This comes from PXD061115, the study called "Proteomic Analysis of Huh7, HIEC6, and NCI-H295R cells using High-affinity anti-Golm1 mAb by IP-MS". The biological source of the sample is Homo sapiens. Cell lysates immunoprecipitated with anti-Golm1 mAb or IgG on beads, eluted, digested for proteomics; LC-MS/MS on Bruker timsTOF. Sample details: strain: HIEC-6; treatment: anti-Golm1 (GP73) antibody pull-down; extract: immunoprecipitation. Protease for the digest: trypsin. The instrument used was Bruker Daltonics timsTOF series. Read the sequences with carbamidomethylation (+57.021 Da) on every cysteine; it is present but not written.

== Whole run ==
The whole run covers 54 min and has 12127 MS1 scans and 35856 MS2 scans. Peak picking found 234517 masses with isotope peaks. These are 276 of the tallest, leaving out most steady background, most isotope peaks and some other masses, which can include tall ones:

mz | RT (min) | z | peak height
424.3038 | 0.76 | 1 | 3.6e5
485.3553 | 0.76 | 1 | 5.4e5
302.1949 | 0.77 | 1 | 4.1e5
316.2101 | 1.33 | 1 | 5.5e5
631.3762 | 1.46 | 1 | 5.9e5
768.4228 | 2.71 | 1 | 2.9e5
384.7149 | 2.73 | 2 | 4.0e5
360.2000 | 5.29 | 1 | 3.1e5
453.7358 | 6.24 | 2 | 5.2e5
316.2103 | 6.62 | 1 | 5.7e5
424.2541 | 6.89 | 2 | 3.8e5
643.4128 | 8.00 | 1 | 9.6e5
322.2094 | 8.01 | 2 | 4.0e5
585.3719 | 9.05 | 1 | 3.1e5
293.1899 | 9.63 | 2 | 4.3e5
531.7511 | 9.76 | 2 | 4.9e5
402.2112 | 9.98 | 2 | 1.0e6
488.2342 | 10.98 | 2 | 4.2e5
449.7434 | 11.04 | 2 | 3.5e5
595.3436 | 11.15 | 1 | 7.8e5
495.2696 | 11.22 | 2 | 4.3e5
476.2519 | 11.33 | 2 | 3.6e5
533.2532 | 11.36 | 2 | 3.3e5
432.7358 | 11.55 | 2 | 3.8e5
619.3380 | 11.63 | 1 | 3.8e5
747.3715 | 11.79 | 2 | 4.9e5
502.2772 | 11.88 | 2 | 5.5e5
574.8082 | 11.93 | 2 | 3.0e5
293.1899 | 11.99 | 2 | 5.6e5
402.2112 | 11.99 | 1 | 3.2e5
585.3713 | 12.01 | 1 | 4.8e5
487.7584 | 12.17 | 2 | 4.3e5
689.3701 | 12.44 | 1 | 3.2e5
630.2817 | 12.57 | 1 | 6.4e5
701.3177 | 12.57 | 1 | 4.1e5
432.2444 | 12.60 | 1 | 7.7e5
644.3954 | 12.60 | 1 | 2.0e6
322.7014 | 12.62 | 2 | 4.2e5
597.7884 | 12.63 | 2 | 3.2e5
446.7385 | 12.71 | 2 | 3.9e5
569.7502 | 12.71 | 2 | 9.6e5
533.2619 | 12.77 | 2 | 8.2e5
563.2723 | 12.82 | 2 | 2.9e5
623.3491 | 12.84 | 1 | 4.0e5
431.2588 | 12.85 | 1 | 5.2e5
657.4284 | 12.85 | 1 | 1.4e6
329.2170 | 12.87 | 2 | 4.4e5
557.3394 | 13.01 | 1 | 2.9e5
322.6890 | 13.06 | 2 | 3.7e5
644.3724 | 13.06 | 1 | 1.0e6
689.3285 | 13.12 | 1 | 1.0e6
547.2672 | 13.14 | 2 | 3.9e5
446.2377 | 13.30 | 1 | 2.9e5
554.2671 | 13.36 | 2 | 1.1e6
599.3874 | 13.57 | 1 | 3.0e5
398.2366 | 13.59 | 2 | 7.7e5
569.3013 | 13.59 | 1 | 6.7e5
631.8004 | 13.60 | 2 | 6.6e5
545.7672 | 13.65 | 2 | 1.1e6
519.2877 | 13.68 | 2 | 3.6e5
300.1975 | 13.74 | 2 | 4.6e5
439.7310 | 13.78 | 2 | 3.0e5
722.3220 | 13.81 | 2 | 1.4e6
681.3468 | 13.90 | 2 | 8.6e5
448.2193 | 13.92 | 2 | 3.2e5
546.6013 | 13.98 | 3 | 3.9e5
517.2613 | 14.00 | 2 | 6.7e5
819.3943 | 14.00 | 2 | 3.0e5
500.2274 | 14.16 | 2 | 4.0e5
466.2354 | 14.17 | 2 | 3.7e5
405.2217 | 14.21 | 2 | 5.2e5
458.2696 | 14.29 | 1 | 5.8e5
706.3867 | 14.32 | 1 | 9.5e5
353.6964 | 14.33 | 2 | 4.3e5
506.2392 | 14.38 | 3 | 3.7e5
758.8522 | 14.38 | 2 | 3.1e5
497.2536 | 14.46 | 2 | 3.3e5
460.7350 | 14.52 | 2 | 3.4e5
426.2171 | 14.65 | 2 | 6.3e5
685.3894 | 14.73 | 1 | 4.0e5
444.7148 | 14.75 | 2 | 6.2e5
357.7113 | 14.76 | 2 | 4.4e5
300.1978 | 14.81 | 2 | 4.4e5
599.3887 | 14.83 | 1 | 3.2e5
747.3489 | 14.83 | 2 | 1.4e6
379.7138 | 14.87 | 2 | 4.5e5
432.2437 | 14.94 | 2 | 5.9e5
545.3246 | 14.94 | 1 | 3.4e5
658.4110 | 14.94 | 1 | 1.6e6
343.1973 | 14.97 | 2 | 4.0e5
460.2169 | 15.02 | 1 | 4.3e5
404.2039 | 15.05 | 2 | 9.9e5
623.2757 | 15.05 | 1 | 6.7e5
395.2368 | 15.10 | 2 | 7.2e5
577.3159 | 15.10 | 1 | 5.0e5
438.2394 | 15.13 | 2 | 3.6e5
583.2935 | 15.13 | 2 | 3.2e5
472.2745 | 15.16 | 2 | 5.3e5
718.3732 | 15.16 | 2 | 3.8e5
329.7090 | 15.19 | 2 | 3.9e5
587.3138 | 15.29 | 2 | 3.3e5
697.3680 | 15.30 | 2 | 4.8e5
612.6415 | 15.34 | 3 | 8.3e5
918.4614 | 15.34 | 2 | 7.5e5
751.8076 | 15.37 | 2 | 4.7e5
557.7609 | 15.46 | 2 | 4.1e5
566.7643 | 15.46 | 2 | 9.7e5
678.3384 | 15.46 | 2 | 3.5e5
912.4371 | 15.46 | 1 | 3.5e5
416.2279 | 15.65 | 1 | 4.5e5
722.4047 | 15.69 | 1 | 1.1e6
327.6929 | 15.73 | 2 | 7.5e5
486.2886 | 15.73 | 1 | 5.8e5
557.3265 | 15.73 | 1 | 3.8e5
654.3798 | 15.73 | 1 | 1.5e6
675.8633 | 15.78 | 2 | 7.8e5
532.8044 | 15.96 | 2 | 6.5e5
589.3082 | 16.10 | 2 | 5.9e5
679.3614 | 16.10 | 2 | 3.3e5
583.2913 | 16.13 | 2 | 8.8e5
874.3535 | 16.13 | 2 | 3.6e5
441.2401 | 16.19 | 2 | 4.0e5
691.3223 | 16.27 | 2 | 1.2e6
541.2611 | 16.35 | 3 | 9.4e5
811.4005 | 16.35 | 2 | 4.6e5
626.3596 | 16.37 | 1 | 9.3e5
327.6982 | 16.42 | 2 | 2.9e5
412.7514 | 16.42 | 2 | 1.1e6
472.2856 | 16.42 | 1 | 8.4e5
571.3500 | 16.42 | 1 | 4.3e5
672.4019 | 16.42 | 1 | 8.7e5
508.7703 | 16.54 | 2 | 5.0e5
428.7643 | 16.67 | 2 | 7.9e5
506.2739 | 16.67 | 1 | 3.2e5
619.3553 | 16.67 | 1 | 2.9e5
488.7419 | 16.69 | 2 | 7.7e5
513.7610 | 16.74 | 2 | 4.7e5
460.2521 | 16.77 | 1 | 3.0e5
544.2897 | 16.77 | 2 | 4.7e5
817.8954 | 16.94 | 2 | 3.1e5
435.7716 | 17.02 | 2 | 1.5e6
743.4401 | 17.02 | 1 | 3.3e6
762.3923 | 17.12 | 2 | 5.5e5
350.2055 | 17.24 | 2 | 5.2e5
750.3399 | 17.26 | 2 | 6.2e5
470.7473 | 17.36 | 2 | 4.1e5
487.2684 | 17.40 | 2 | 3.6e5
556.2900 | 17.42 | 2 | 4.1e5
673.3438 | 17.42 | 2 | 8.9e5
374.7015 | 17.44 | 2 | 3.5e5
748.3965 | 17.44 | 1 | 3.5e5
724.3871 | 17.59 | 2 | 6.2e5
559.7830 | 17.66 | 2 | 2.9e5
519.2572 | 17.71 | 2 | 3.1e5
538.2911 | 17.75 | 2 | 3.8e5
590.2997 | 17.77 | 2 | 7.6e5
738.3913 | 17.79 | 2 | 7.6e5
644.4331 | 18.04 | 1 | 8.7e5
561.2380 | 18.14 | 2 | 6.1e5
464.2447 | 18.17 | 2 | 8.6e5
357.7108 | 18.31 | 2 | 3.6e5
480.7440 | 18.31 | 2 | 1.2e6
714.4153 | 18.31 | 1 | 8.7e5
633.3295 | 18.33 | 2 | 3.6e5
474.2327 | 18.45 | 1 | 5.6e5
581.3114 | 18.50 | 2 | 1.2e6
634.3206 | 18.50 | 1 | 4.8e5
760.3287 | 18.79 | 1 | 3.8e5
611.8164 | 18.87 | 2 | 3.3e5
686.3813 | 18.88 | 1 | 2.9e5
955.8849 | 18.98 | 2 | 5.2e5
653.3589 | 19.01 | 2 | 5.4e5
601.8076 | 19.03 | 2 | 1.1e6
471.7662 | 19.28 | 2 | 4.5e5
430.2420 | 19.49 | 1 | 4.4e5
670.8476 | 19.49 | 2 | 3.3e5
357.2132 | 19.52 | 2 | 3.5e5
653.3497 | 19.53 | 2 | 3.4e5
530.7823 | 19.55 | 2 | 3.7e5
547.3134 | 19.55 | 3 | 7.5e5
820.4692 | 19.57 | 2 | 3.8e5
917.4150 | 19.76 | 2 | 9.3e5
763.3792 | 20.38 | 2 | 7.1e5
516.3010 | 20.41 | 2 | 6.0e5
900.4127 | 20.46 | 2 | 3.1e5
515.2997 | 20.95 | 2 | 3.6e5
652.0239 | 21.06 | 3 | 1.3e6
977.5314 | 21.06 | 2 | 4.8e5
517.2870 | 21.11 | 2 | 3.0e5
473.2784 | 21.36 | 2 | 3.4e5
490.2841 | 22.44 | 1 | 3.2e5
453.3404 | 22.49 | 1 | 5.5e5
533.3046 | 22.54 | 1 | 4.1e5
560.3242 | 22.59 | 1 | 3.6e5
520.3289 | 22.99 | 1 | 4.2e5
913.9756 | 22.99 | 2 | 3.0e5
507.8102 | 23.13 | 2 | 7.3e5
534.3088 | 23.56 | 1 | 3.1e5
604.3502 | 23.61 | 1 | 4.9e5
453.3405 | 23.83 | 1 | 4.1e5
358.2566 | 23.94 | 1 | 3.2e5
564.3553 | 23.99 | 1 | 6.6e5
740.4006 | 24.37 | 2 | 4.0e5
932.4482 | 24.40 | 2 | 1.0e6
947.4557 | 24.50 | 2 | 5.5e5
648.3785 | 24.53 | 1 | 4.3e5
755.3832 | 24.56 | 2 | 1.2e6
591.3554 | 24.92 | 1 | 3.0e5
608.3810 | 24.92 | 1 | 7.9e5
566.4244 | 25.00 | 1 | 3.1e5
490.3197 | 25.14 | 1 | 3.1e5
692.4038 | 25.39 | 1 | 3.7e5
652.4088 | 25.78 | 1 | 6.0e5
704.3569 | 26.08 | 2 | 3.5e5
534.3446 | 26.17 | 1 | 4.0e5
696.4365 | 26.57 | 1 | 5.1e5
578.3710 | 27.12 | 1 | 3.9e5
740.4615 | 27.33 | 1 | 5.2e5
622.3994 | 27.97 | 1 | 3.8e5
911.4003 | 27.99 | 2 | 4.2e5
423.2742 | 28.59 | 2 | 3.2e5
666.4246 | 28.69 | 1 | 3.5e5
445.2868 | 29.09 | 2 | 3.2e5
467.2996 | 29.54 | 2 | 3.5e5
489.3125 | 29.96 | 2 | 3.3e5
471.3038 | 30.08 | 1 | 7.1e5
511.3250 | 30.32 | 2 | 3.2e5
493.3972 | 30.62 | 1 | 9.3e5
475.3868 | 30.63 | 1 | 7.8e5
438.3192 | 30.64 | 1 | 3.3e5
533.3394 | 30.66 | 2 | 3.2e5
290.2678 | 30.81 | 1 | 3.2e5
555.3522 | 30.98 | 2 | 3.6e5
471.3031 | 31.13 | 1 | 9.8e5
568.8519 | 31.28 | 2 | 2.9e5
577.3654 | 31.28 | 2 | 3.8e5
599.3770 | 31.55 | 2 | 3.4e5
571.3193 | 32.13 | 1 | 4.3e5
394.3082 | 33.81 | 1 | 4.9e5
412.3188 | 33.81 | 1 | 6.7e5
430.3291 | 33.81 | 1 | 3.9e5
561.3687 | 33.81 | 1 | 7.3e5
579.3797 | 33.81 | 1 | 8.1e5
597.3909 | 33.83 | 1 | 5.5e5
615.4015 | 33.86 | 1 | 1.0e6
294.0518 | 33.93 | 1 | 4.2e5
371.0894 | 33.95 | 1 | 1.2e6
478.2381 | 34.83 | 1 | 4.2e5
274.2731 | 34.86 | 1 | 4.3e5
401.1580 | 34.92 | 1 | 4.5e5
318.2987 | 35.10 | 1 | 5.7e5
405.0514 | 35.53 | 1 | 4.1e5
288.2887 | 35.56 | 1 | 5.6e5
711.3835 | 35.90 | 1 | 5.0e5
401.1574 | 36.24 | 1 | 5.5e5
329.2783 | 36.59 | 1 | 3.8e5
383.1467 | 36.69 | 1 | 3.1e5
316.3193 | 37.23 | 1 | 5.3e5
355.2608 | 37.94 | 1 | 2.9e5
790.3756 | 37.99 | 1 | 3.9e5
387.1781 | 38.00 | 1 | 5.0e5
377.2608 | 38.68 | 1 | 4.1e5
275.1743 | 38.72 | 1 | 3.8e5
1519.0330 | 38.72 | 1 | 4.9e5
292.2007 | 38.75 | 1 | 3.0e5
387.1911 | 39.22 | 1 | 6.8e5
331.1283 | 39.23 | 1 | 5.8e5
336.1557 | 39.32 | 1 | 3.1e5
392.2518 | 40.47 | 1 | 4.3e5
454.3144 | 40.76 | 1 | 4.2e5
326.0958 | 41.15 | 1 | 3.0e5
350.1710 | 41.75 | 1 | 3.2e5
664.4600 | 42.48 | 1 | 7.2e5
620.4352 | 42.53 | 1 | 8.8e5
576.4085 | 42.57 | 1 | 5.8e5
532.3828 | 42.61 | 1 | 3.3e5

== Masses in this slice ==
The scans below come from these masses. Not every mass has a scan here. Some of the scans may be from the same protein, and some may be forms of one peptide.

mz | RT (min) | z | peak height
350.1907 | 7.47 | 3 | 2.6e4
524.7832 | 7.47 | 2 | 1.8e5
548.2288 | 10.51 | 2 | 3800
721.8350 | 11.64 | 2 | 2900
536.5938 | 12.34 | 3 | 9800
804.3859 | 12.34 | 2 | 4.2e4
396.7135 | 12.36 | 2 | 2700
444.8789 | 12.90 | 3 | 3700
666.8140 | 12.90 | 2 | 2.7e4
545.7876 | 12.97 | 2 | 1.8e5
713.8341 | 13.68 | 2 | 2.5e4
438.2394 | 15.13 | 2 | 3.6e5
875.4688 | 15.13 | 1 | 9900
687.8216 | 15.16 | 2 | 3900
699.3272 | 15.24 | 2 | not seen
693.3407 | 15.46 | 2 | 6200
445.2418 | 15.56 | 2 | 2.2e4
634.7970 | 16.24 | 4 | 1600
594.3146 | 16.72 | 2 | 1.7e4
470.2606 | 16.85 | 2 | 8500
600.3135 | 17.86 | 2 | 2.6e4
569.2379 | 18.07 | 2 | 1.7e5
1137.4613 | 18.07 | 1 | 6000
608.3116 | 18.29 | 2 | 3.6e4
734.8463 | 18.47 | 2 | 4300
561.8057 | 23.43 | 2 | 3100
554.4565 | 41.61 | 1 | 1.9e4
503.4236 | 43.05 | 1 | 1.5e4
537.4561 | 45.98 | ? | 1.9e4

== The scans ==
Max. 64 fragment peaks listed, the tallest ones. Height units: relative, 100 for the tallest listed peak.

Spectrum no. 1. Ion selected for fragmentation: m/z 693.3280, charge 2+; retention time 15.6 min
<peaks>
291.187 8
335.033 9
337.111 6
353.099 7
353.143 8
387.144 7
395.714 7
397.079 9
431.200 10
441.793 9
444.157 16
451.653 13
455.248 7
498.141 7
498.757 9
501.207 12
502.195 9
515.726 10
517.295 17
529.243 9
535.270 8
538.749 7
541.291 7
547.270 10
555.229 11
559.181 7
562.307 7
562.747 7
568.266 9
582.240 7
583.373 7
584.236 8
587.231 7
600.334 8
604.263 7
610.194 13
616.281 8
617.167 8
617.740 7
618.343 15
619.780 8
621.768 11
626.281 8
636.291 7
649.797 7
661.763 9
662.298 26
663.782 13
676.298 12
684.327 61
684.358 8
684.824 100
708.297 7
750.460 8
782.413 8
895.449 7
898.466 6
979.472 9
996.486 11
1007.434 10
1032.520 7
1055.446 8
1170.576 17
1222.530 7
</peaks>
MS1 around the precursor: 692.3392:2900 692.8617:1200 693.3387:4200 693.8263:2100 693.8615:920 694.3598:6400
Likeliest peptide: QSSSTNYTNE(+14.02)LK
P(correct): 35%
Alternatives: nothing close
Source protein: LIM domain and actin-binding protein 1 (LIMA1, Q9UHB6), if the peptide is right
Peak assignments: 498.757 = y8 2+ | 517.295 = y4 | 587.231 = b6-H2O | 600.334 = y5-H2O | 618.343 = y5 | 684.327 = parent-H2O 2+ | 684.824 = parent-NH3 2+ | 895.449 = y7 | 979.472 = y8-NH3 | 996.486 = y8 | 1170.576 = y10 | 1222.530 = b11-NH3

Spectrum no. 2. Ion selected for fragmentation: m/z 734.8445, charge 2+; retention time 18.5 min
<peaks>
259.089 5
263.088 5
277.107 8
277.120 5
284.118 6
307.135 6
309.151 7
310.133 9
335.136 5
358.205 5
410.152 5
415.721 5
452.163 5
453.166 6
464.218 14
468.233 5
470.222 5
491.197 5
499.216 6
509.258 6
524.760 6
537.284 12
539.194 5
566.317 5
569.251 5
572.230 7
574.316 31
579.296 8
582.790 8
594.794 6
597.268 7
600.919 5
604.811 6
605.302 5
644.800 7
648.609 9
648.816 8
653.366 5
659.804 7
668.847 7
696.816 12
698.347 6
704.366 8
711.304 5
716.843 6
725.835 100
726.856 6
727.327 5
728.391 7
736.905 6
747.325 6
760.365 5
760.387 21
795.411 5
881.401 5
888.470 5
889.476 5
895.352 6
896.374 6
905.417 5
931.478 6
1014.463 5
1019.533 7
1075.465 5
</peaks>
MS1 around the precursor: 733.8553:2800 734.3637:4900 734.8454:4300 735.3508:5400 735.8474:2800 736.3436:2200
Likeliest peptide: (+42.01)-MMFEKGEPTQTK
P(correct): 35%
Alternatives: nothing close
Source protein: LIM domain and actin-binding protein 1 (LIMA1, Q9UHB6), if the peptide is right
Peak assignments: 277.107 = a2 | 358.205 = y3-H2O | 452.163 = b3 | 509.258 = y9 2+ | 574.316 = y5 | 582.790 = y10 2+ | 725.835 = parent-H2O 2+ | 760.387 = y7 | 888.470 = y8 | 889.476 = y8 M+1 | 895.352 = b7 | 1075.465 = b9-H2O

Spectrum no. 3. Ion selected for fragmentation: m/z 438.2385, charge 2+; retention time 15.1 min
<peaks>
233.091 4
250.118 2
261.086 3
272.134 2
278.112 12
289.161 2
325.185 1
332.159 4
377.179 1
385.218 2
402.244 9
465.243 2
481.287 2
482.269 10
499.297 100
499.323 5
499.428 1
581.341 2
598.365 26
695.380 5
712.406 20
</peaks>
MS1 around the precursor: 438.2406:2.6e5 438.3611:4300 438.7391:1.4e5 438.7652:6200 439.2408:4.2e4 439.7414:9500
Likeliest peptide: YNVPLNR
P(correct): 99%
Alternatives: nothing close
Source protein: LIM domain and actin-binding protein 1 (LIMA1, Q9UHB6)
Peak assignments: 250.118 = a2 | 261.086 = b2-NH3 | 272.134 = y2-NH3 | 278.112 = b2 | 289.161 = y2 | 325.185 = int(PLN) | 377.179 = b3 | 385.218 = y3-NH3 | 402.244 = y3 | 481.287 = y4-H2O | 482.269 = y4-NH3 | 499.297 = y4 | 581.341 = y5-NH3 | 598.365 = y5 | 695.380 = y6-NH3 | 712.406 = y6

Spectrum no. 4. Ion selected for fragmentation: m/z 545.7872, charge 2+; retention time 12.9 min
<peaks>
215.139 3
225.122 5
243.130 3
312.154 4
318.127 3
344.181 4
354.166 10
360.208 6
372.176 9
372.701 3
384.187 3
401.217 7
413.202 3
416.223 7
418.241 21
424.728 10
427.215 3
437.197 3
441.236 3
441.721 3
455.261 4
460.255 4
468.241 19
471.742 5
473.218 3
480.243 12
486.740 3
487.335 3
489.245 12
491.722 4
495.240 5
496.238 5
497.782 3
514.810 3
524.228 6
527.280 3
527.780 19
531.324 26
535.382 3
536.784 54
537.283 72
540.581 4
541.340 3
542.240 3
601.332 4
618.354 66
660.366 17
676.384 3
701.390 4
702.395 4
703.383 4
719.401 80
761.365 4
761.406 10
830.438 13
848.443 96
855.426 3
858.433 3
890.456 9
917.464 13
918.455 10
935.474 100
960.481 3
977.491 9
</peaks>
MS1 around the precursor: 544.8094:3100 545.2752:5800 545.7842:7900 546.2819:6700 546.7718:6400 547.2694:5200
Likeliest peptide: (+42.01)-LSETSIKDR
P(correct): 80%
Alternatives: nothing close
Source protein: LIM domain and actin-binding protein 1 (LIMA1, Q9UHB6), if the peptide is right
Peak assignments: 215.139 = a2 | 225.122 = b2-H2O | 243.130 = b2 | 318.127 = int(SET) | 344.181 = a3 | 354.166 = b3-H2O | 360.208 = y6 2+ | 372.176 = b3 | 401.217 = b7 2+ | 418.241 = y3 | 424.728 = y7 2+ | 468.241 = y8 2+ | 473.218 = b4 | 531.324 = y4 | 536.784 = parent-H2O 2+ | 537.283 = parent-NH3 2+ | 542.240 = b5-H2O | 601.332 = y5-NH3 | 618.354 = y5 | 701.390 = y6-H2O | 719.401 = y6 | 830.438 = y7-H2O | 848.443 = y7 | 917.464 = y8-H2O | 918.455 = y8-NH3 | 935.474 = y8

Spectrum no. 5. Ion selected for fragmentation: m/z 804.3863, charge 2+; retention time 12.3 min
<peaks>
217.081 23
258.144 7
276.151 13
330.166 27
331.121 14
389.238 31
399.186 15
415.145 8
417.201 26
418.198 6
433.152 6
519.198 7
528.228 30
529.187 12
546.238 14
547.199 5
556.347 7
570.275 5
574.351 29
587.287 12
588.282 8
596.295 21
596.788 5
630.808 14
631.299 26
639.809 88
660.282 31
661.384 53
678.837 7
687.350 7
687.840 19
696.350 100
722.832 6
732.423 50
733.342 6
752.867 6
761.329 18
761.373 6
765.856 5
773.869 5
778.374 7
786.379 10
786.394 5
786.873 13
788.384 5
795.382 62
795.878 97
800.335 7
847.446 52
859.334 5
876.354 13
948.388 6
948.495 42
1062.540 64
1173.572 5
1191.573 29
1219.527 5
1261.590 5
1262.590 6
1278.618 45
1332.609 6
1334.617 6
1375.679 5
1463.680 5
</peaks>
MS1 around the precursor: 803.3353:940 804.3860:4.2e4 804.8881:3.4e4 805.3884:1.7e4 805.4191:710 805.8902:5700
Likeliest peptide: SEISENTDASGKIEK
P(correct): 99%
Alternatives: nothing close
Source protein: LIM domain and actin-binding protein 1 (LIMA1, Q9UHB6)
Peak assignments: 217.081 = b2 | 258.144 = y2-H2O | 276.151 = y2 | 330.166 = b3 | 331.121 = int(SEN) | 389.238 = y3 | 399.186 = b4-H2O | 417.201 = b4 | 528.228 = b5-H2O | 546.238 = b5 | 556.347 = y5-H2O | 574.351 = y5 | 587.287 = y11-H2O 2+ | 596.295 = y11 2+ | 630.808 = y12-H2O 2+ | 631.299 = y12-NH3 2+ | 639.809 = y12 2+ | 660.282 = b6 | 661.384 = y6 | 687.350 = y13-H2O 2+ | 687.840 = y13-NH3 2+ | 696.350 = y13 2+ | 722.832 = b14-NH3 2+ | 732.423 = y7 | 761.329 = b7 | 795.382 = parent-H2O 2+ | 795.878 = parent-NH3 2+ | 847.446 = y8 | 859.334 = b8-NH3 | 876.354 = b8 | 948.495 = y9 | 1062.540 = y10 | 1173.572 = y11-H2O | 1191.573 = y11 | 1219.527 = b12 | 1261.590 = y12-NH3 | 1262.590 = y12-NH3 M+1 | 1278.618 = y12 | 1332.609 = b13

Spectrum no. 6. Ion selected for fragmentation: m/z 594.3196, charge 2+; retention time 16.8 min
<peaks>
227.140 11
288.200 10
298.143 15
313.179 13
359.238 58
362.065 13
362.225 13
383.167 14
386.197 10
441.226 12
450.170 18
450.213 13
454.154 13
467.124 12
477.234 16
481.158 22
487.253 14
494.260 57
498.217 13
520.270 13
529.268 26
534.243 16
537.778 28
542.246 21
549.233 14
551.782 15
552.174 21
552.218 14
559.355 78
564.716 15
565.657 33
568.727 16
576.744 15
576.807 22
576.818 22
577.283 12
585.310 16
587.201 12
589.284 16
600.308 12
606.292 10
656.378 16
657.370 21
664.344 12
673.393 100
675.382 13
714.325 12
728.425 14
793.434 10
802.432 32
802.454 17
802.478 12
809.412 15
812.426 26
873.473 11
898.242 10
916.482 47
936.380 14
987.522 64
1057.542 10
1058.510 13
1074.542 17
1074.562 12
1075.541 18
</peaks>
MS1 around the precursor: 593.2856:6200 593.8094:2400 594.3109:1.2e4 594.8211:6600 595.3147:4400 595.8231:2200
Likeliest peptide: ISANENSLAVR(+14.02)
P(correct): 90%
Alternatives: nothing close
Source protein: LIM domain and actin-binding protein 1 (LIMA1, Q9UHB6)
Peak assignments: 288.200 = y2 | 359.238 = y3 | 386.197 = b4 | 494.260 = y9 2+ | 498.217 = b5-NH3 | 529.268 = y10-NH3 2+ | 537.778 = y10 2+ | 559.355 = y5 | 585.310 = parent-H2O 2+ | 656.378 = y6-NH3 | 673.393 = y6 | 802.432 = y7 | 916.482 = y8 | 987.522 = y9 | 1057.542 = y10-NH3 | 1074.562 = y10

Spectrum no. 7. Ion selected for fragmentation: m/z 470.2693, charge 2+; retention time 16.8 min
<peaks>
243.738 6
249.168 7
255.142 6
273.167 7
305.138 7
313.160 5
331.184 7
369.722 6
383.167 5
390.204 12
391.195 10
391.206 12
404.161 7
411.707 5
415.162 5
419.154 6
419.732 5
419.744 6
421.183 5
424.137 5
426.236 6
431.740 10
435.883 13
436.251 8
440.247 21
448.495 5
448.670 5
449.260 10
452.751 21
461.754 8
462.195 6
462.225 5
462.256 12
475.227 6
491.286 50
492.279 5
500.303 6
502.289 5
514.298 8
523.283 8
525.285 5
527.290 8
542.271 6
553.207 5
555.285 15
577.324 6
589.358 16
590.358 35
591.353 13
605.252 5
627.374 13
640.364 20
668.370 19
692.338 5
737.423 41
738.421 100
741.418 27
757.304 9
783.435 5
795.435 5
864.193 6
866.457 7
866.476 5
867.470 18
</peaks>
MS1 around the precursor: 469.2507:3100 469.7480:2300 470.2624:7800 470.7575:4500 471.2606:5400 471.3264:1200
Likeliest peptide: (+42.01)-RNLELPR
P(correct): 25%
Alternatives: nothing close
Source protein: LIM domain and actin-binding protein 1 (LIMA1, Q9UHB6), if the peptide is right
Peak assignments: 255.142 = y2-NH3 | 313.160 = b2 | 426.236 = b3 | 461.754 = parent-NH3 2+ | 514.298 = y4 | 527.290 = a4 | 555.285 = b4 | 627.374 = y5 | 668.370 = b5 | 741.418 = y6

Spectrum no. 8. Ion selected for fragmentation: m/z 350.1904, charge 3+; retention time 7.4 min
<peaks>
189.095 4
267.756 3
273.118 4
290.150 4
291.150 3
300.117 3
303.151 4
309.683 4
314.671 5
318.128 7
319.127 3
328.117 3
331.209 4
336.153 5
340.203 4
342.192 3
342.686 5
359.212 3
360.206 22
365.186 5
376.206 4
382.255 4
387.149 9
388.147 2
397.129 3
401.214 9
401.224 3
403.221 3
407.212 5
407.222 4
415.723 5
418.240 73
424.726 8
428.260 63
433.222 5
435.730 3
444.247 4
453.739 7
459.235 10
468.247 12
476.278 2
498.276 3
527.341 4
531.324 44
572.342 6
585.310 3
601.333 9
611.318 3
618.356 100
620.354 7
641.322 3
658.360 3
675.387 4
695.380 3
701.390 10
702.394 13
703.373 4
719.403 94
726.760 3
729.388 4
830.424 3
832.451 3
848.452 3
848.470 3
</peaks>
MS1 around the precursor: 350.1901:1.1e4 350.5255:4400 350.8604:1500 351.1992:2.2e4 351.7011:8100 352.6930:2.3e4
Likeliest peptide: LSETSIKDR
P(correct): 99%
Alternatives: nothing close
Source protein: LIM domain and actin-binding protein 1 (LIMA1, Q9UHB6)
Peak assignments: 273.118 = y2-NH3 | 290.150 = y2 | 300.117 = int(SET-H2O) | 309.683 = y5 2+ | 318.128 = int(SET) | 360.206 = y6 2+ | 401.214 = y3-NH3 | 415.723 = y7-H2O 2+ | 418.240 = y3 | 424.726 = y7 2+ | 444.247 = int(SIKD) | 459.235 = y8-H2O 2+ | 468.247 = y8 2+ | 531.324 = y4 | 601.333 = y5-NH3 | 618.356 = y5 | 701.390 = y6-H2O | 719.403 = y6 | 848.452 = y7

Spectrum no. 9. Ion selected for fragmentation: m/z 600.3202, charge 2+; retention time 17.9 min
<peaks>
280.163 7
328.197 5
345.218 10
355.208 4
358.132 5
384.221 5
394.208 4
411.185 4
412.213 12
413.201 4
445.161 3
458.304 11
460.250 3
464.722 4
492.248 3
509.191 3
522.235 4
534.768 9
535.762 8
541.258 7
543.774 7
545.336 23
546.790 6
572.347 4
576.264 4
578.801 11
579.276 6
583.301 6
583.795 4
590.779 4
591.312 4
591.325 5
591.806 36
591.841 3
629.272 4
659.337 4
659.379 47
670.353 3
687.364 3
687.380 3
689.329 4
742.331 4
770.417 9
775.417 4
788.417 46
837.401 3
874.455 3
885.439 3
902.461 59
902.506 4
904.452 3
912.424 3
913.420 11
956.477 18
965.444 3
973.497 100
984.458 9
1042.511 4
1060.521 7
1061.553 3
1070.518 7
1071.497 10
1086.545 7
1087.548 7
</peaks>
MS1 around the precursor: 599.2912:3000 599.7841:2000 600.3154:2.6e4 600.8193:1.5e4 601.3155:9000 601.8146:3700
Likeliest peptide: (+26.02)-ISANENSLAVR
P(correct): 80%
Alternatives: nothing close
Source protein: LIM domain and actin-binding protein 1 (LIMA1, Q9UHB6), if the peptide is right
Peak assignments: 280.163 = b3-H2O | 328.197 = y3-NH3 | 345.218 = y3 | 358.132 = int(NEN) | 384.221 = a4 | 394.208 = b4-H2O | 412.213 = b4 | 445.161 = int(NENS) | 458.304 = y4 | 541.258 = b5 | 545.336 = y5 | 591.312 = parent-H2O 2+ | 591.806 = parent-NH3 2+ | 659.379 = y6 | 742.331 = b7 | 770.417 = y7-H2O | 788.417 = y7 | 837.401 = b8-H2O | 885.439 = y8-NH3 | 902.461 = y8 | 956.477 = y9-NH3 | 973.497 = y9 | 1042.511 = y10-H2O | 1060.521 = y10

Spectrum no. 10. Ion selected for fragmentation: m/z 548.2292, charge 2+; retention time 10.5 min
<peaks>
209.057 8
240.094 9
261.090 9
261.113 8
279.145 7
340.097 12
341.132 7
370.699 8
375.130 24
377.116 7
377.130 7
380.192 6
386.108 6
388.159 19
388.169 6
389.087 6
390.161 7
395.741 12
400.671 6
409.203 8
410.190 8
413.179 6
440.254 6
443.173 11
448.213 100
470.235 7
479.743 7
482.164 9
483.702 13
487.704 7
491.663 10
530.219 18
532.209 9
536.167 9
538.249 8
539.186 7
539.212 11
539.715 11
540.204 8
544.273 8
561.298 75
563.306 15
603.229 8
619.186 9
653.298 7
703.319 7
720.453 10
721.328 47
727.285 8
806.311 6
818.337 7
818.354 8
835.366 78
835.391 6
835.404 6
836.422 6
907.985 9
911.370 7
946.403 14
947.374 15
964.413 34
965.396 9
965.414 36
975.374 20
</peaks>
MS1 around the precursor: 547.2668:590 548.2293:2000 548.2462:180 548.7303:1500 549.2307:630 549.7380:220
Likeliest peptide: MENCLGESR
P(correct): 99%
Alternatives: nothing close
Source protein: LIM domain and actin-binding protein 1 (LIMA1, Q9UHB6)
Peak assignments: 261.090 = b2 | 375.130 = b3 | 448.213 = y4 | 539.715 = parent-NH3 2+ | 544.273 = y5-NH3 | 561.298 = y5 | 703.319 = y6-H2O | 721.328 = y6 | 835.366 = y7 | 946.403 = y8-H2O | 964.413 = y8 | 965.414 = y8 M+1

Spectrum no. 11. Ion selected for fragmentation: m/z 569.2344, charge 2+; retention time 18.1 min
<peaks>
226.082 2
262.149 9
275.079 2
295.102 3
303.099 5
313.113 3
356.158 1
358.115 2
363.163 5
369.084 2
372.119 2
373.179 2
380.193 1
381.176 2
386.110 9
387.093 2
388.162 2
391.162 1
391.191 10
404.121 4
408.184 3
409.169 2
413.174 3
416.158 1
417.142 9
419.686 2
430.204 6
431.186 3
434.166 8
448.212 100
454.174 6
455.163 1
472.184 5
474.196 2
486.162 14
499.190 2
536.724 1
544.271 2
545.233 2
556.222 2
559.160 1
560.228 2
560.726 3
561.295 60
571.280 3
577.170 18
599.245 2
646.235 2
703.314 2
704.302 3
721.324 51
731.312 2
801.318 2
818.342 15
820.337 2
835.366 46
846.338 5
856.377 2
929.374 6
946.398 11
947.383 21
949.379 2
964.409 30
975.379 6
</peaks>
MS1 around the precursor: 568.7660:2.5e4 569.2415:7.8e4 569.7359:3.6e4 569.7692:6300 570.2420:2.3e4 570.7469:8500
Against scan 10, this peptide measures about 42.01 Da heavier. The peaks in common include that scan's y4, y5, y6, y7 and y8. Moved by the same mass: scan 10's b2 to 303.099, b3 to 417.142.
Likeliest peptide: (+26.02)-M(+15.99)ENCLGESR
P(correct): 90%
Alternatives: nothing close
Source protein: LIM domain and actin-binding protein 1 (LIMA1, Q9UHB6)
Peak assignments: 262.149 = y2 | 275.079 = int(NC) | 303.099 = b2 | 373.179 = y3-H2O | 386.110 = int(ENC-H2O) | 388.162 = int(NCL) | 391.191 = y3 | 404.121 = int(ENC) | 417.142 = b3 | 430.204 = y4-H2O | 431.186 = y4-NH3 | 448.212 = y4 | 474.196 = y8-NH3 2+ | 544.271 = y5-NH3 | 559.160 = b4-H2O | 560.228 = parent-H2O 2+ | 560.726 = parent-H2O 2+ M+1 | 561.295 = y5 | 577.170 = b4 | 703.314 = y6-H2O | 704.302 = y6-NH3 | 721.324 = y6 | 818.342 = y7-NH3 | 835.366 = y7 | 946.398 = y8-H2O | 947.383 = y8-NH3 | 964.409 = y8

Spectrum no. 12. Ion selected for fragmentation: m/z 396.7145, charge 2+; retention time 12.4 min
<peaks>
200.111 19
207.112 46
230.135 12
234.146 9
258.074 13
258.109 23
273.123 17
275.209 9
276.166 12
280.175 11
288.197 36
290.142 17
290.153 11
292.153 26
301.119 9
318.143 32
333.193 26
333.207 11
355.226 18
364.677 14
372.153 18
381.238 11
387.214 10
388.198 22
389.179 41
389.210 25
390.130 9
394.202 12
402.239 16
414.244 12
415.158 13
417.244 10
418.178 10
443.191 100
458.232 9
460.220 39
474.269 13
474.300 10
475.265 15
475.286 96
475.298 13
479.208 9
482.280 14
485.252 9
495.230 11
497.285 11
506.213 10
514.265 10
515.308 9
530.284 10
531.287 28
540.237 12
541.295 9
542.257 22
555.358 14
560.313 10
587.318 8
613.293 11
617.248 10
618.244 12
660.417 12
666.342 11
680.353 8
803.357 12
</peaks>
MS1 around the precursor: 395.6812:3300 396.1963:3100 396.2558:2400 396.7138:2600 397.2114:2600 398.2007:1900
Likeliest peptide: (+26.02)-YQAAVSK
P(correct): 80%
Alternatives: nothing close
Source protein: LIM domain and actin-binding protein 1 (LIMA1, Q9UHB6), if the peptide is right
Peak assignments: 234.146 = y2 | 290.153 = a2 | 301.119 = b2-NH3 | 318.143 = b2 | 333.207 = y3 | 372.153 = b3-NH3 | 388.198 = parent-NH3 2+ | 389.179 = b3 | 443.191 = b4-NH3 | 460.220 = b4 | 475.286 = y5 | 542.257 = b5-NH3

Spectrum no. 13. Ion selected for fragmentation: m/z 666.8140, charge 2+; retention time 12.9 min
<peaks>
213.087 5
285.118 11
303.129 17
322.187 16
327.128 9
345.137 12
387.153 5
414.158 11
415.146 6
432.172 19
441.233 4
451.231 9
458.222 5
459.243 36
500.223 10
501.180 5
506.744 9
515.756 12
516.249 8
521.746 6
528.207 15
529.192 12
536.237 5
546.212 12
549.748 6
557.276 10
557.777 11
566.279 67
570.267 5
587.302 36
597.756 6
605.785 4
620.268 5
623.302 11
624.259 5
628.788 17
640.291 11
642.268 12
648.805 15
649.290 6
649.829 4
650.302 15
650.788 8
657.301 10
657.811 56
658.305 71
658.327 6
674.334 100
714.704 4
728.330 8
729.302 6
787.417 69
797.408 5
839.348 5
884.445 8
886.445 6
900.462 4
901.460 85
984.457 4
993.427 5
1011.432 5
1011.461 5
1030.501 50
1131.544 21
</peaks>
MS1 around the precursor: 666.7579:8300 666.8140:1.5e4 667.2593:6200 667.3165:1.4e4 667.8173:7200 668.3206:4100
Likeliest peptide: SNTENLSQHFR
P(correct): 99%
Alternatives: nothing close
Source protein: LIM domain and actin-binding protein 1 (LIMA1, Q9UHB6)
Peak assignments: 285.118 = b3-H2O | 303.129 = b3 | 322.187 = y2 | 327.128 = int(NTE-H2O) | 345.137 = int(NTE) | 414.158 = b4-H2O | 415.146 = b4-NH3 | 432.172 = b4 | 441.233 = y3-H2O | 451.231 = y7 2+ | 458.222 = int(TENL) | 459.243 = y3 | 500.223 = int(SQHF) | 506.744 = y8-H2O 2+ | 515.756 = y8 2+ | 528.207 = b5-H2O | 529.192 = b5-NH3 | 546.212 = b5 | 557.276 = y9-H2O 2+ | 557.777 = y9-H2O 2+ M+1 | 566.279 = y9 2+ | 570.267 = y4-NH3 | 587.302 = y4 | 623.302 = y10 2+ | 642.268 = b6-NH3 | 657.301 = y5-NH3 | 657.811 = parent-H2O 2+ | 658.305 = parent-NH3 2+ | 674.334 = y5 | 728.330 = b7-H2O | 729.302 = b7-NH3 | 787.417 = y6 | 884.445 = y7-NH3 | 901.460 = y7 | 993.427 = b9-H2O | 1011.461 = b9 | 1030.501 = y8 | 1131.544 = y9

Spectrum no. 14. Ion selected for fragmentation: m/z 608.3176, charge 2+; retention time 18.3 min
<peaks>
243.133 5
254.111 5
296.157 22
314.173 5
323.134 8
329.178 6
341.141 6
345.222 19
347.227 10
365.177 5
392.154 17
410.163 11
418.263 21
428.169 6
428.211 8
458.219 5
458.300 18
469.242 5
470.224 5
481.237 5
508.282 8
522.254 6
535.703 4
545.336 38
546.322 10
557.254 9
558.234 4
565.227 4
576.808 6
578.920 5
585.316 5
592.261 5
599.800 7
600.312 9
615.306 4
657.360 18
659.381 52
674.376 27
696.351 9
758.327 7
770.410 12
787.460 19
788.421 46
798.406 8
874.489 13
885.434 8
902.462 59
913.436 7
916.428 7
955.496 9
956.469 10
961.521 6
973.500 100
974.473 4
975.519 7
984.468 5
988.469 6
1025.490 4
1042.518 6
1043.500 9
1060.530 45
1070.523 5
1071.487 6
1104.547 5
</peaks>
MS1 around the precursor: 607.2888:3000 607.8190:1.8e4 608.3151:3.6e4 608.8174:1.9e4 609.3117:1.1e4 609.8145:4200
Likeliest peptide: (+42.01)-ISANENSLAVR
P(correct): 90%
Alternatives: nothing close
Source protein: LIM domain and actin-binding protein 1 (LIMA1, Q9UHB6)
Peak assignments: 243.133 = b2 | 296.157 = b3-H2O | 345.222 = y3 | 428.211 = b4 | 522.254 = y10-NH3 2+ | 545.336 = y5 | 557.254 = b5 | 599.800 = parent-NH3 2+ | 659.381 = y6 | 758.327 = b7 | 770.410 = y7-H2O | 788.421 = y7 | 885.434 = y8-NH3 | 902.462 = y8 | 955.496 = y9-H2O | 956.469 = y9-NH3 | 973.500 = y9 | 1042.518 = y10-H2O | 1043.500 = y10-NH3 | 1060.530 = y10

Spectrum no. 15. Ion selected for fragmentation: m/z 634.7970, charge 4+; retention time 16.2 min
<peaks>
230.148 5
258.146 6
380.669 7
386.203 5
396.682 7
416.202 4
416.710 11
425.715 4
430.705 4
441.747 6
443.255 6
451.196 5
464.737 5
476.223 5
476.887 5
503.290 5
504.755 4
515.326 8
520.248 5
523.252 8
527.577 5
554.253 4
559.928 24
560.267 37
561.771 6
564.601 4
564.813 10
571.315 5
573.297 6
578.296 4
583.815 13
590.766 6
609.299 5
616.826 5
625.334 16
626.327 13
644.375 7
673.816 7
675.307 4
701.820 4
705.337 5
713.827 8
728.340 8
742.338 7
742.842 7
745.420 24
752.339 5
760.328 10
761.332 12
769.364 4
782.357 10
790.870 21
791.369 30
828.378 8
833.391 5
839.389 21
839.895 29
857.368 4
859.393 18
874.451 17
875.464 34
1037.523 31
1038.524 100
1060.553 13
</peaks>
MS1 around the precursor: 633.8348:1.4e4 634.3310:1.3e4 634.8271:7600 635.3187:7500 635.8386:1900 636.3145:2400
Likeliest peptide: MEQKENVPPGPEVCITHQEGEK
P(correct): 90%
Alternatives: nothing close
Source protein: LIM domain and actin-binding protein 1 (LIMA1, Q9UHB6)
Peak assignments: 258.146 = y2-H2O | 380.669 = b6 2+ | 386.203 = int(EQK) | 476.223 = y12 3+ | 527.577 = y14 3+ | 559.928 = y15 3+ | 560.267 = y15 3+ M+1 | 713.827 = y12 2+ | 742.338 = y13 2+ | 742.842 = y13 2+ M+1 | 760.328 = b6 | 782.357 = y14-NH3 2+ | 790.870 = y14 2+ | 791.369 = y14 2+ M+1 | 828.378 = y7 | 839.389 = y15 2+ | 839.895 = y15 2+ M+1 | 859.393 = b7
Another precursor seems to contribute: TKYETELNLR, charge 2, m/z 633.83; its peaks: 230.148 = b2 | 515.326 = y4 | 752.339 = b6 | 874.451 = y7 | 1037.523 = y8

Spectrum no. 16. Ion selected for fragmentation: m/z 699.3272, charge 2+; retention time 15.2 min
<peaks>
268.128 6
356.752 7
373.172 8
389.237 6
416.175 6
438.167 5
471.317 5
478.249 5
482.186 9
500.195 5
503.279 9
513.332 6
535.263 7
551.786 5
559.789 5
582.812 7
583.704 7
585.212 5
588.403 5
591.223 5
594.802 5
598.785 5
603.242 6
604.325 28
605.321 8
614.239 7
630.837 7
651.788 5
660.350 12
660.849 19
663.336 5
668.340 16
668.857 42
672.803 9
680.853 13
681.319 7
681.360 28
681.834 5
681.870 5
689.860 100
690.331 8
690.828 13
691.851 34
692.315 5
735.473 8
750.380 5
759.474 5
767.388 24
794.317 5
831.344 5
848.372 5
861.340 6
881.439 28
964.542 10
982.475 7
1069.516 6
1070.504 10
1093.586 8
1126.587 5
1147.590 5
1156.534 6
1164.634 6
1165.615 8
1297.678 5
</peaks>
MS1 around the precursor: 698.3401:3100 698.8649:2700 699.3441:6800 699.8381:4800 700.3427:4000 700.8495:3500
Likeliest peptide: (+26.02)-QSSSTNYTNELK
P(correct): 85%
Alternatives: nothing close
Source protein: LIM domain and actin-binding protein 1 (LIMA1, Q9UHB6)
Peak assignments: 389.237 = y3 | 416.175 = b4 | 500.195 = b5-NH3 | 503.279 = y4 | 535.263 = y9 2+ | 604.325 = y5 | 614.239 = b6-NH3 | 690.331 = parent-H2O 2+ | 690.828 = parent-NH3 2+ | 750.380 = y6-NH3 | 767.388 = y6 | 794.317 = b7 | 881.439 = y7 | 982.475 = y8 | 1069.516 = y9 | 1156.534 = y10

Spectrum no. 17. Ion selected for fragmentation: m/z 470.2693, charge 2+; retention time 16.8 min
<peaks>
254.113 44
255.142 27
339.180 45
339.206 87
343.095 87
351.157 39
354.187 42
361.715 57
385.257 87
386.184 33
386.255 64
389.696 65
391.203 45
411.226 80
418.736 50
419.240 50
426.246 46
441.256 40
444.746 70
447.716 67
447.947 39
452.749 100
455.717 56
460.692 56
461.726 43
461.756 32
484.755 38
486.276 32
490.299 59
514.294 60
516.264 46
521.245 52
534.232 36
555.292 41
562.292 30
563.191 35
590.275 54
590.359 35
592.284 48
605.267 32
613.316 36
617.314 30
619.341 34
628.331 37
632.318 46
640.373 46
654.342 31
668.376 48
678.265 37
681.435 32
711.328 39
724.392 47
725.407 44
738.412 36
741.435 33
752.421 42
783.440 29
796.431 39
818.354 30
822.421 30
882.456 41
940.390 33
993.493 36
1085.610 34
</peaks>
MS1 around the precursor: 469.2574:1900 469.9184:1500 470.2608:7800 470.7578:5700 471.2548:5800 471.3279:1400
Likeliest peptide: no confident match

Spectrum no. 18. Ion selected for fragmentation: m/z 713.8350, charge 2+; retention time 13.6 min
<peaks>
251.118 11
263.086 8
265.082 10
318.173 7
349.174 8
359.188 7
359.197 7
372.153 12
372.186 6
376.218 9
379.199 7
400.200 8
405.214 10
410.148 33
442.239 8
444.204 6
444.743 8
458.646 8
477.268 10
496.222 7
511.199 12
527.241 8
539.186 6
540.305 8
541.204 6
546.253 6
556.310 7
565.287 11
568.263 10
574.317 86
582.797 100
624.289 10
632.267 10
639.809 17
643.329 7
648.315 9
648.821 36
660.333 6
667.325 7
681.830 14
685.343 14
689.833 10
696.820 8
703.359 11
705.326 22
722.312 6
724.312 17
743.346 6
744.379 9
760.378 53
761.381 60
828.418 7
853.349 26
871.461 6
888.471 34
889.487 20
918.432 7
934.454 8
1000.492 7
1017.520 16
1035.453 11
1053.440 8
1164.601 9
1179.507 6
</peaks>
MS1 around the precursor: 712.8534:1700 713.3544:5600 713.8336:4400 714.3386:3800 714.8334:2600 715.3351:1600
Likeliest peptide: MMFEKGEPTQTK
P(correct): 99%
Alternatives: nothing close
Source protein: LIM domain and actin-binding protein 1 (LIMA1, Q9UHB6)
Peak assignments: 263.086 = b2 | 359.188 = y3-NH3 | 372.186 = y7-NH3 2+ | 376.218 = y3 | 405.214 = int(FEK) | 444.204 = int(EKGE) | 444.743 = y8 2+ | 477.268 = y4 | 556.310 = y5-H2O | 574.317 = y5 | 582.797 = y10 2+ | 632.267 = b11-NH3 2+ | 639.809 = y11-NH3 2+ | 648.315 = y11 2+ | 685.343 = y6-H2O | 703.359 = y6 | 705.326 = parent-NH3 2+ | 724.312 = b6 | 743.346 = y7-NH3 | 760.378 = y7 | 853.349 = b7 | 871.461 = y8-NH3 | 888.471 = y8 | 1000.492 = y9-NH3 | 1017.520 = y9 | 1164.601 = y10 | 1179.507 = b10

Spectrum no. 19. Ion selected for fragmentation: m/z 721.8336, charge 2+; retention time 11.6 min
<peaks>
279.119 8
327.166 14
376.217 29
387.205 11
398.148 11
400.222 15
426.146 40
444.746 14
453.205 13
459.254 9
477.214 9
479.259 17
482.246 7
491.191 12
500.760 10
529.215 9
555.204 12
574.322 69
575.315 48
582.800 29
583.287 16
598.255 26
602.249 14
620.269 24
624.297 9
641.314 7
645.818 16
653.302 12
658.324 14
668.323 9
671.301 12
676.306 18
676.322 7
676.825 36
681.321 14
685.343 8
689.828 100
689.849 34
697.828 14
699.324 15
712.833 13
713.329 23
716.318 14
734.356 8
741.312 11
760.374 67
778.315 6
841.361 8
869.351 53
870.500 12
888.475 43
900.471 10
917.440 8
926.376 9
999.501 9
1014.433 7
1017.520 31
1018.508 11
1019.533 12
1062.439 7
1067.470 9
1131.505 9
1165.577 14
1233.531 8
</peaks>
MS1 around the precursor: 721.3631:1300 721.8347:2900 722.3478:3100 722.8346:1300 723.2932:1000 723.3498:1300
Relative to scan 18, the neutral mass is about 16.00 Da heavier. Shared peaks include that scan's y3, y5, y7, y8, y8 2+, y9 and y10 2+. Moved by the same mass: scan 18's b7 to 869.351.
Likeliest peptide: M(+15.99)MFEKGEPTQTK
P(correct): 85%
Alternatives: MM(+15.99)FEKGEPTQTK 15%
Source protein: LIM domain and actin-binding protein 1 (LIMA1, Q9UHB6)
Peak assignments for the first candidate: 327.166 = int(PTQ) | 376.217 = y3 | 426.146 = b3 | 444.746 = y8 2+ | 459.254 = y4-H2O | 500.760 = y9-NH3 2+ | 555.204 = b4 | 574.322 = y5 | 582.800 = y10 2+ | 598.255 = b10 2+ | 685.343 = y6-H2O | 712.833 = parent-H2O 2+ | 713.329 = parent-NH3 2+ | 760.374 = y7 | 841.361 = a7 | 869.351 = b7 | 888.475 = y8 | 999.501 = y9-H2O | 1017.520 = y9 | 1067.470 = b9 | 1131.505 = b10-CH4SO

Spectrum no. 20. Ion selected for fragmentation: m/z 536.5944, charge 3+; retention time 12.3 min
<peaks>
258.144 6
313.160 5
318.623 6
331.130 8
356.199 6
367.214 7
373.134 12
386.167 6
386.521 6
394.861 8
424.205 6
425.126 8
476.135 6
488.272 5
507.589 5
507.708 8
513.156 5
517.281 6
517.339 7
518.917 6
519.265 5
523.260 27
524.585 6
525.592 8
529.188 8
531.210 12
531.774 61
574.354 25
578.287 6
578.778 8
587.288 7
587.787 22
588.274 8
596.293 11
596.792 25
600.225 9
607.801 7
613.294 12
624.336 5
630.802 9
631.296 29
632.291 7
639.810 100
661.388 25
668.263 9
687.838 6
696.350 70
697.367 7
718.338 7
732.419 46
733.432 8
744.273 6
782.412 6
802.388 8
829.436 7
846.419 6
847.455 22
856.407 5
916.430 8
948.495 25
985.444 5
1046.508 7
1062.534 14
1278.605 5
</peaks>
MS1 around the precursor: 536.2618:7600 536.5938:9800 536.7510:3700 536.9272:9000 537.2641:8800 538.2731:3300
The same neutral mass as scan 5, in a different charge state and at about the same time. The peaks in common include scan 5's y7, y8, y9, y10, y11 2+, y12, y12 2+ and y13 2+.
Likeliest peptide: SEISENTDASGKIEK
P(correct): 99%
Alternatives: nothing close
Source protein: LIM domain and actin-binding protein 1 (LIMA1, Q9UHB6)
Peak assignments: 258.144 = y2-H2O | 517.339 = y4 | 523.260 = y10-NH3 2+ | 531.774 = y10 2+ | 574.354 = y5 | 587.288 = y11-H2O 2+ | 587.787 = y11-NH3 2+ | 596.293 = y11 2+ | 630.802 = y12-H2O 2+ | 631.296 = y12-NH3 2+ | 639.810 = y12 2+ | 661.388 = y6 | 687.838 = y13-NH3 2+ | 696.350 = y13 2+ | 732.419 = y7 | 829.436 = y8-H2O | 847.455 = y8 | 948.495 = y9 | 1062.534 = y10 | 1278.605 = y12

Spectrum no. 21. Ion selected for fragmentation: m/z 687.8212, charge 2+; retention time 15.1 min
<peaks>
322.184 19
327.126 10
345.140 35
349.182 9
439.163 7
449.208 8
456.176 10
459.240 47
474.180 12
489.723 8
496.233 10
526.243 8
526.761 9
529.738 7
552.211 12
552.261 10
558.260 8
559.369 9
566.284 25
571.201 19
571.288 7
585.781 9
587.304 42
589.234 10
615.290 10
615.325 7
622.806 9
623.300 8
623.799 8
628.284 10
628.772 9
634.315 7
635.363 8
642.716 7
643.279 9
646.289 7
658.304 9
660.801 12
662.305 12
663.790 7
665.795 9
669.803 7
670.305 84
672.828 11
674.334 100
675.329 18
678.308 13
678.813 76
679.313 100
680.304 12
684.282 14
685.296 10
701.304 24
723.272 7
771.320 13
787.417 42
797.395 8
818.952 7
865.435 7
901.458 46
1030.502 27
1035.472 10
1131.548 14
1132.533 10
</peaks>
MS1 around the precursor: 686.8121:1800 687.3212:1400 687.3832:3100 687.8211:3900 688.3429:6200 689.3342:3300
Relative to scan 13, the neutral mass is about 42.01 Da heavier. Shared peaks include that scan's y4, y5, y6, y7, y8, y9, y9 2+ and y10 2+. Shifted by that mass: scan 13's b3 to 345.140, b4 to 474.180.
Likeliest peptide: (+42.01)-SNTENLSQHFR
P(correct): 75%
Alternatives: nothing close
Source protein: LIM domain and actin-binding protein 1 (LIMA1, Q9UHB6), if the peptide is right
Peak assignments: 322.184 = y2 | 327.126 = b3-H2O | 345.140 = b3 | 456.176 = b4-H2O | 459.240 = y3 | 474.180 = b4 | 566.284 = y9 2+ | 571.201 = b5-NH3 | 587.304 = y4 | 623.300 = y10 2+ | 623.799 = y10 2+ M+1 | 674.334 = y5 | 678.813 = parent-H2O 2+ | 679.313 = parent-NH3 2+ | 684.282 = b6-NH3 | 701.304 = b6 | 771.320 = b7-NH3 | 787.417 = y6 | 901.458 = y7 | 1030.502 = y8 | 1131.548 = y9

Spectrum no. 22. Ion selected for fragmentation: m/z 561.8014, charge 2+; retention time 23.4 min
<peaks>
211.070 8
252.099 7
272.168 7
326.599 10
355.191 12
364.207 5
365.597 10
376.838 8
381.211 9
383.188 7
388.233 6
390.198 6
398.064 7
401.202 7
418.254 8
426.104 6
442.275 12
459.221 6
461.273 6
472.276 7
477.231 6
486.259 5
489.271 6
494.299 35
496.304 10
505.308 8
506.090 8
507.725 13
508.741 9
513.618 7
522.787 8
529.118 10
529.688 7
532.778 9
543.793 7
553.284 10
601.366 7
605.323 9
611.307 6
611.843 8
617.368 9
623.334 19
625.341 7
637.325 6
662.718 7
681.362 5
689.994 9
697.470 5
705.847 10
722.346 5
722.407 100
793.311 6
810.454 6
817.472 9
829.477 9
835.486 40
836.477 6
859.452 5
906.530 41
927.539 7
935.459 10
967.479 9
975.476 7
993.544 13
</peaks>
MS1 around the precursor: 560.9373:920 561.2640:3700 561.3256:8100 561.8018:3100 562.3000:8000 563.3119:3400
Likeliest peptide: (+42.01)-SSAIVEIFSK
P(correct): 85%
Alternatives: nothing close
Source protein: LIM domain and actin-binding protein 1 (LIMA1, Q9UHB6)
Peak assignments: 381.211 = y3 | 383.188 = b4-H2O | 390.198 = int(EIF) | 401.202 = b4 | 418.254 = y7 2+ | 477.231 = int(EIFS) | 489.271 = int(VEIF) | 494.299 = y4 | 553.284 = parent-NH3 2+ | 605.323 = y5-H2O | 611.307 = b6-H2O | 623.334 = y5 | 722.407 = y6 | 817.472 = y7-H2O | 835.486 = y7 | 906.530 = y8 | 993.544 = y9

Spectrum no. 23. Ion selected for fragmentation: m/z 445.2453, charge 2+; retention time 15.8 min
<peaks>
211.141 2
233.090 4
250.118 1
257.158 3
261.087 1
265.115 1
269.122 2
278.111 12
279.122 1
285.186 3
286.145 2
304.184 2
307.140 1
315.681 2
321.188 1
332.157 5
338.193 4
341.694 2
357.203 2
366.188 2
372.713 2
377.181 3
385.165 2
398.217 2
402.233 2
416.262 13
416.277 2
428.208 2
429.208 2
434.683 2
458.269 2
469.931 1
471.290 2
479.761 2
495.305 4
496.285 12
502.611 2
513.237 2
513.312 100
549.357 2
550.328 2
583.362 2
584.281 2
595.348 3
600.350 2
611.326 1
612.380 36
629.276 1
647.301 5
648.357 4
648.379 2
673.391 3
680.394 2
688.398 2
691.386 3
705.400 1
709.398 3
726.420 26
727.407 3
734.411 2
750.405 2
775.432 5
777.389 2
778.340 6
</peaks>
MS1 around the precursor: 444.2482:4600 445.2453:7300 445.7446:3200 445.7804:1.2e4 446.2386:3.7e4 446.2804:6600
Relative to scan 3, the neutral mass is about 14.01 Da heavier. Shared peaks include scan 3's b2 and b3. Shifted by that mass: that scan's y3 to 416.262, y4 to 513.312, y5 to 612.380, y6 to 726.420.
Likeliest peptide: YNVPLNR(+14.02)
P(correct): 85%
Alternatives: nothing close
Source protein: LIM domain and actin-binding protein 1 (LIMA1, Q9UHB6)
Peak assignments: 250.118 = a2 | 257.158 = y4 2+ | 261.087 = b2-NH3 | 278.111 = b2 | 286.145 = y2-NH3 | 377.181 = b3 | 416.262 = y3 | 496.285 = y4-NH3 | 513.312 = y4 | 595.348 = y5-NH3 | 612.380 = y5 | 709.398 = y6-NH3 | 726.420 = y6

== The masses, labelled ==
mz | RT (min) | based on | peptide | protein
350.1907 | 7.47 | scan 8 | LSETSIKDR | LIMA1
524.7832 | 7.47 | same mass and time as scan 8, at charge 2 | LSETSIKDR | LIMA1
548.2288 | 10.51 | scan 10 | MENCLGESR | LIMA1
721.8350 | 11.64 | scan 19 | M(+15.99)MFEKGEPTQTK (site uncertain) | LIMA1
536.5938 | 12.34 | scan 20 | SEISENTDASGKIEK | LIMA1
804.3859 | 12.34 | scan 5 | SEISENTDASGKIEK | LIMA1
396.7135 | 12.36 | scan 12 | (+26.02)-YQAAVSK (uncertain) | LIMA1, if the peptide is right
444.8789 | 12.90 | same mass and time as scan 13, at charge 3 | SNTENLSQHFR | LIMA1
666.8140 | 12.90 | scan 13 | SNTENLSQHFR | LIMA1
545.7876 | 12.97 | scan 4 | (+42.01)-LSETSIKDR (uncertain) | LIMA1, if the peptide is right
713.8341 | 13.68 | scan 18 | MMFEKGEPTQTK | LIMA1
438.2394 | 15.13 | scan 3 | YNVPLNR | LIMA1
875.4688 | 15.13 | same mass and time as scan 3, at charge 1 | YNVPLNR | LIMA1
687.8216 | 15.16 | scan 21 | (+42.01)-SNTENLSQHFR (uncertain) | LIMA1, if the peptide is right
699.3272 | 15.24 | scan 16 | (+26.02)-QSSSTNYTNELK | LIMA1
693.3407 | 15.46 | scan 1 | QSSSTNYTNE(+14.02)LK (only a guess) | LIMA1, if the peptide is right
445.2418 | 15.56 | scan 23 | YNVPLNR(+14.02) | LIMA1
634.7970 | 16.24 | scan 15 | MEQKENVPPGPEVCITHQEGEK | LIMA1
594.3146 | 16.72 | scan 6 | ISANENSLAVR(+14.02) | LIMA1
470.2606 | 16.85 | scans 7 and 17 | (+42.01)-RNLELPR (only a guess) | LIMA1, if the peptide is right
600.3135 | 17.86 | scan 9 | (+26.02)-ISANENSLAVR (uncertain) | LIMA1, if the peptide is right
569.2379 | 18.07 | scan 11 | (+26.02)-M(+15.99)ENCLGESR | LIMA1
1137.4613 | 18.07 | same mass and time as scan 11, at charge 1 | (+26.02)-M(+15.99)ENCLGESR | LIMA1
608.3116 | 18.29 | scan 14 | (+42.01)-ISANENSLAVR | LIMA1
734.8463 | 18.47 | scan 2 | (+42.01)-MMFEKGEPTQTK (only a guess) | LIMA1, if the peptide is right
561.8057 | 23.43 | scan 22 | (+42.01)-SSAIVEIFSK | LIMA1
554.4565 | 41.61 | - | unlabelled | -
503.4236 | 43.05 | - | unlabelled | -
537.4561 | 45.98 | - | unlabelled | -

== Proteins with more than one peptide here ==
- Scans 3, 5, 6, 8, 10, 11, 13, 14, 15, 16, 18, 19, 20, 22 and 23: 10 peptides of LIM domain and actin-binding protein 1 (LIMA1, Q9UHB6). These scans cover residues 31-40, 55-65, 161-169, 175-196, 199-210, 262-270, 281-292 and 303-335 of its 759 residues. Scans 1, 2, 4, 7, 9, 12 and 21 may belong here too.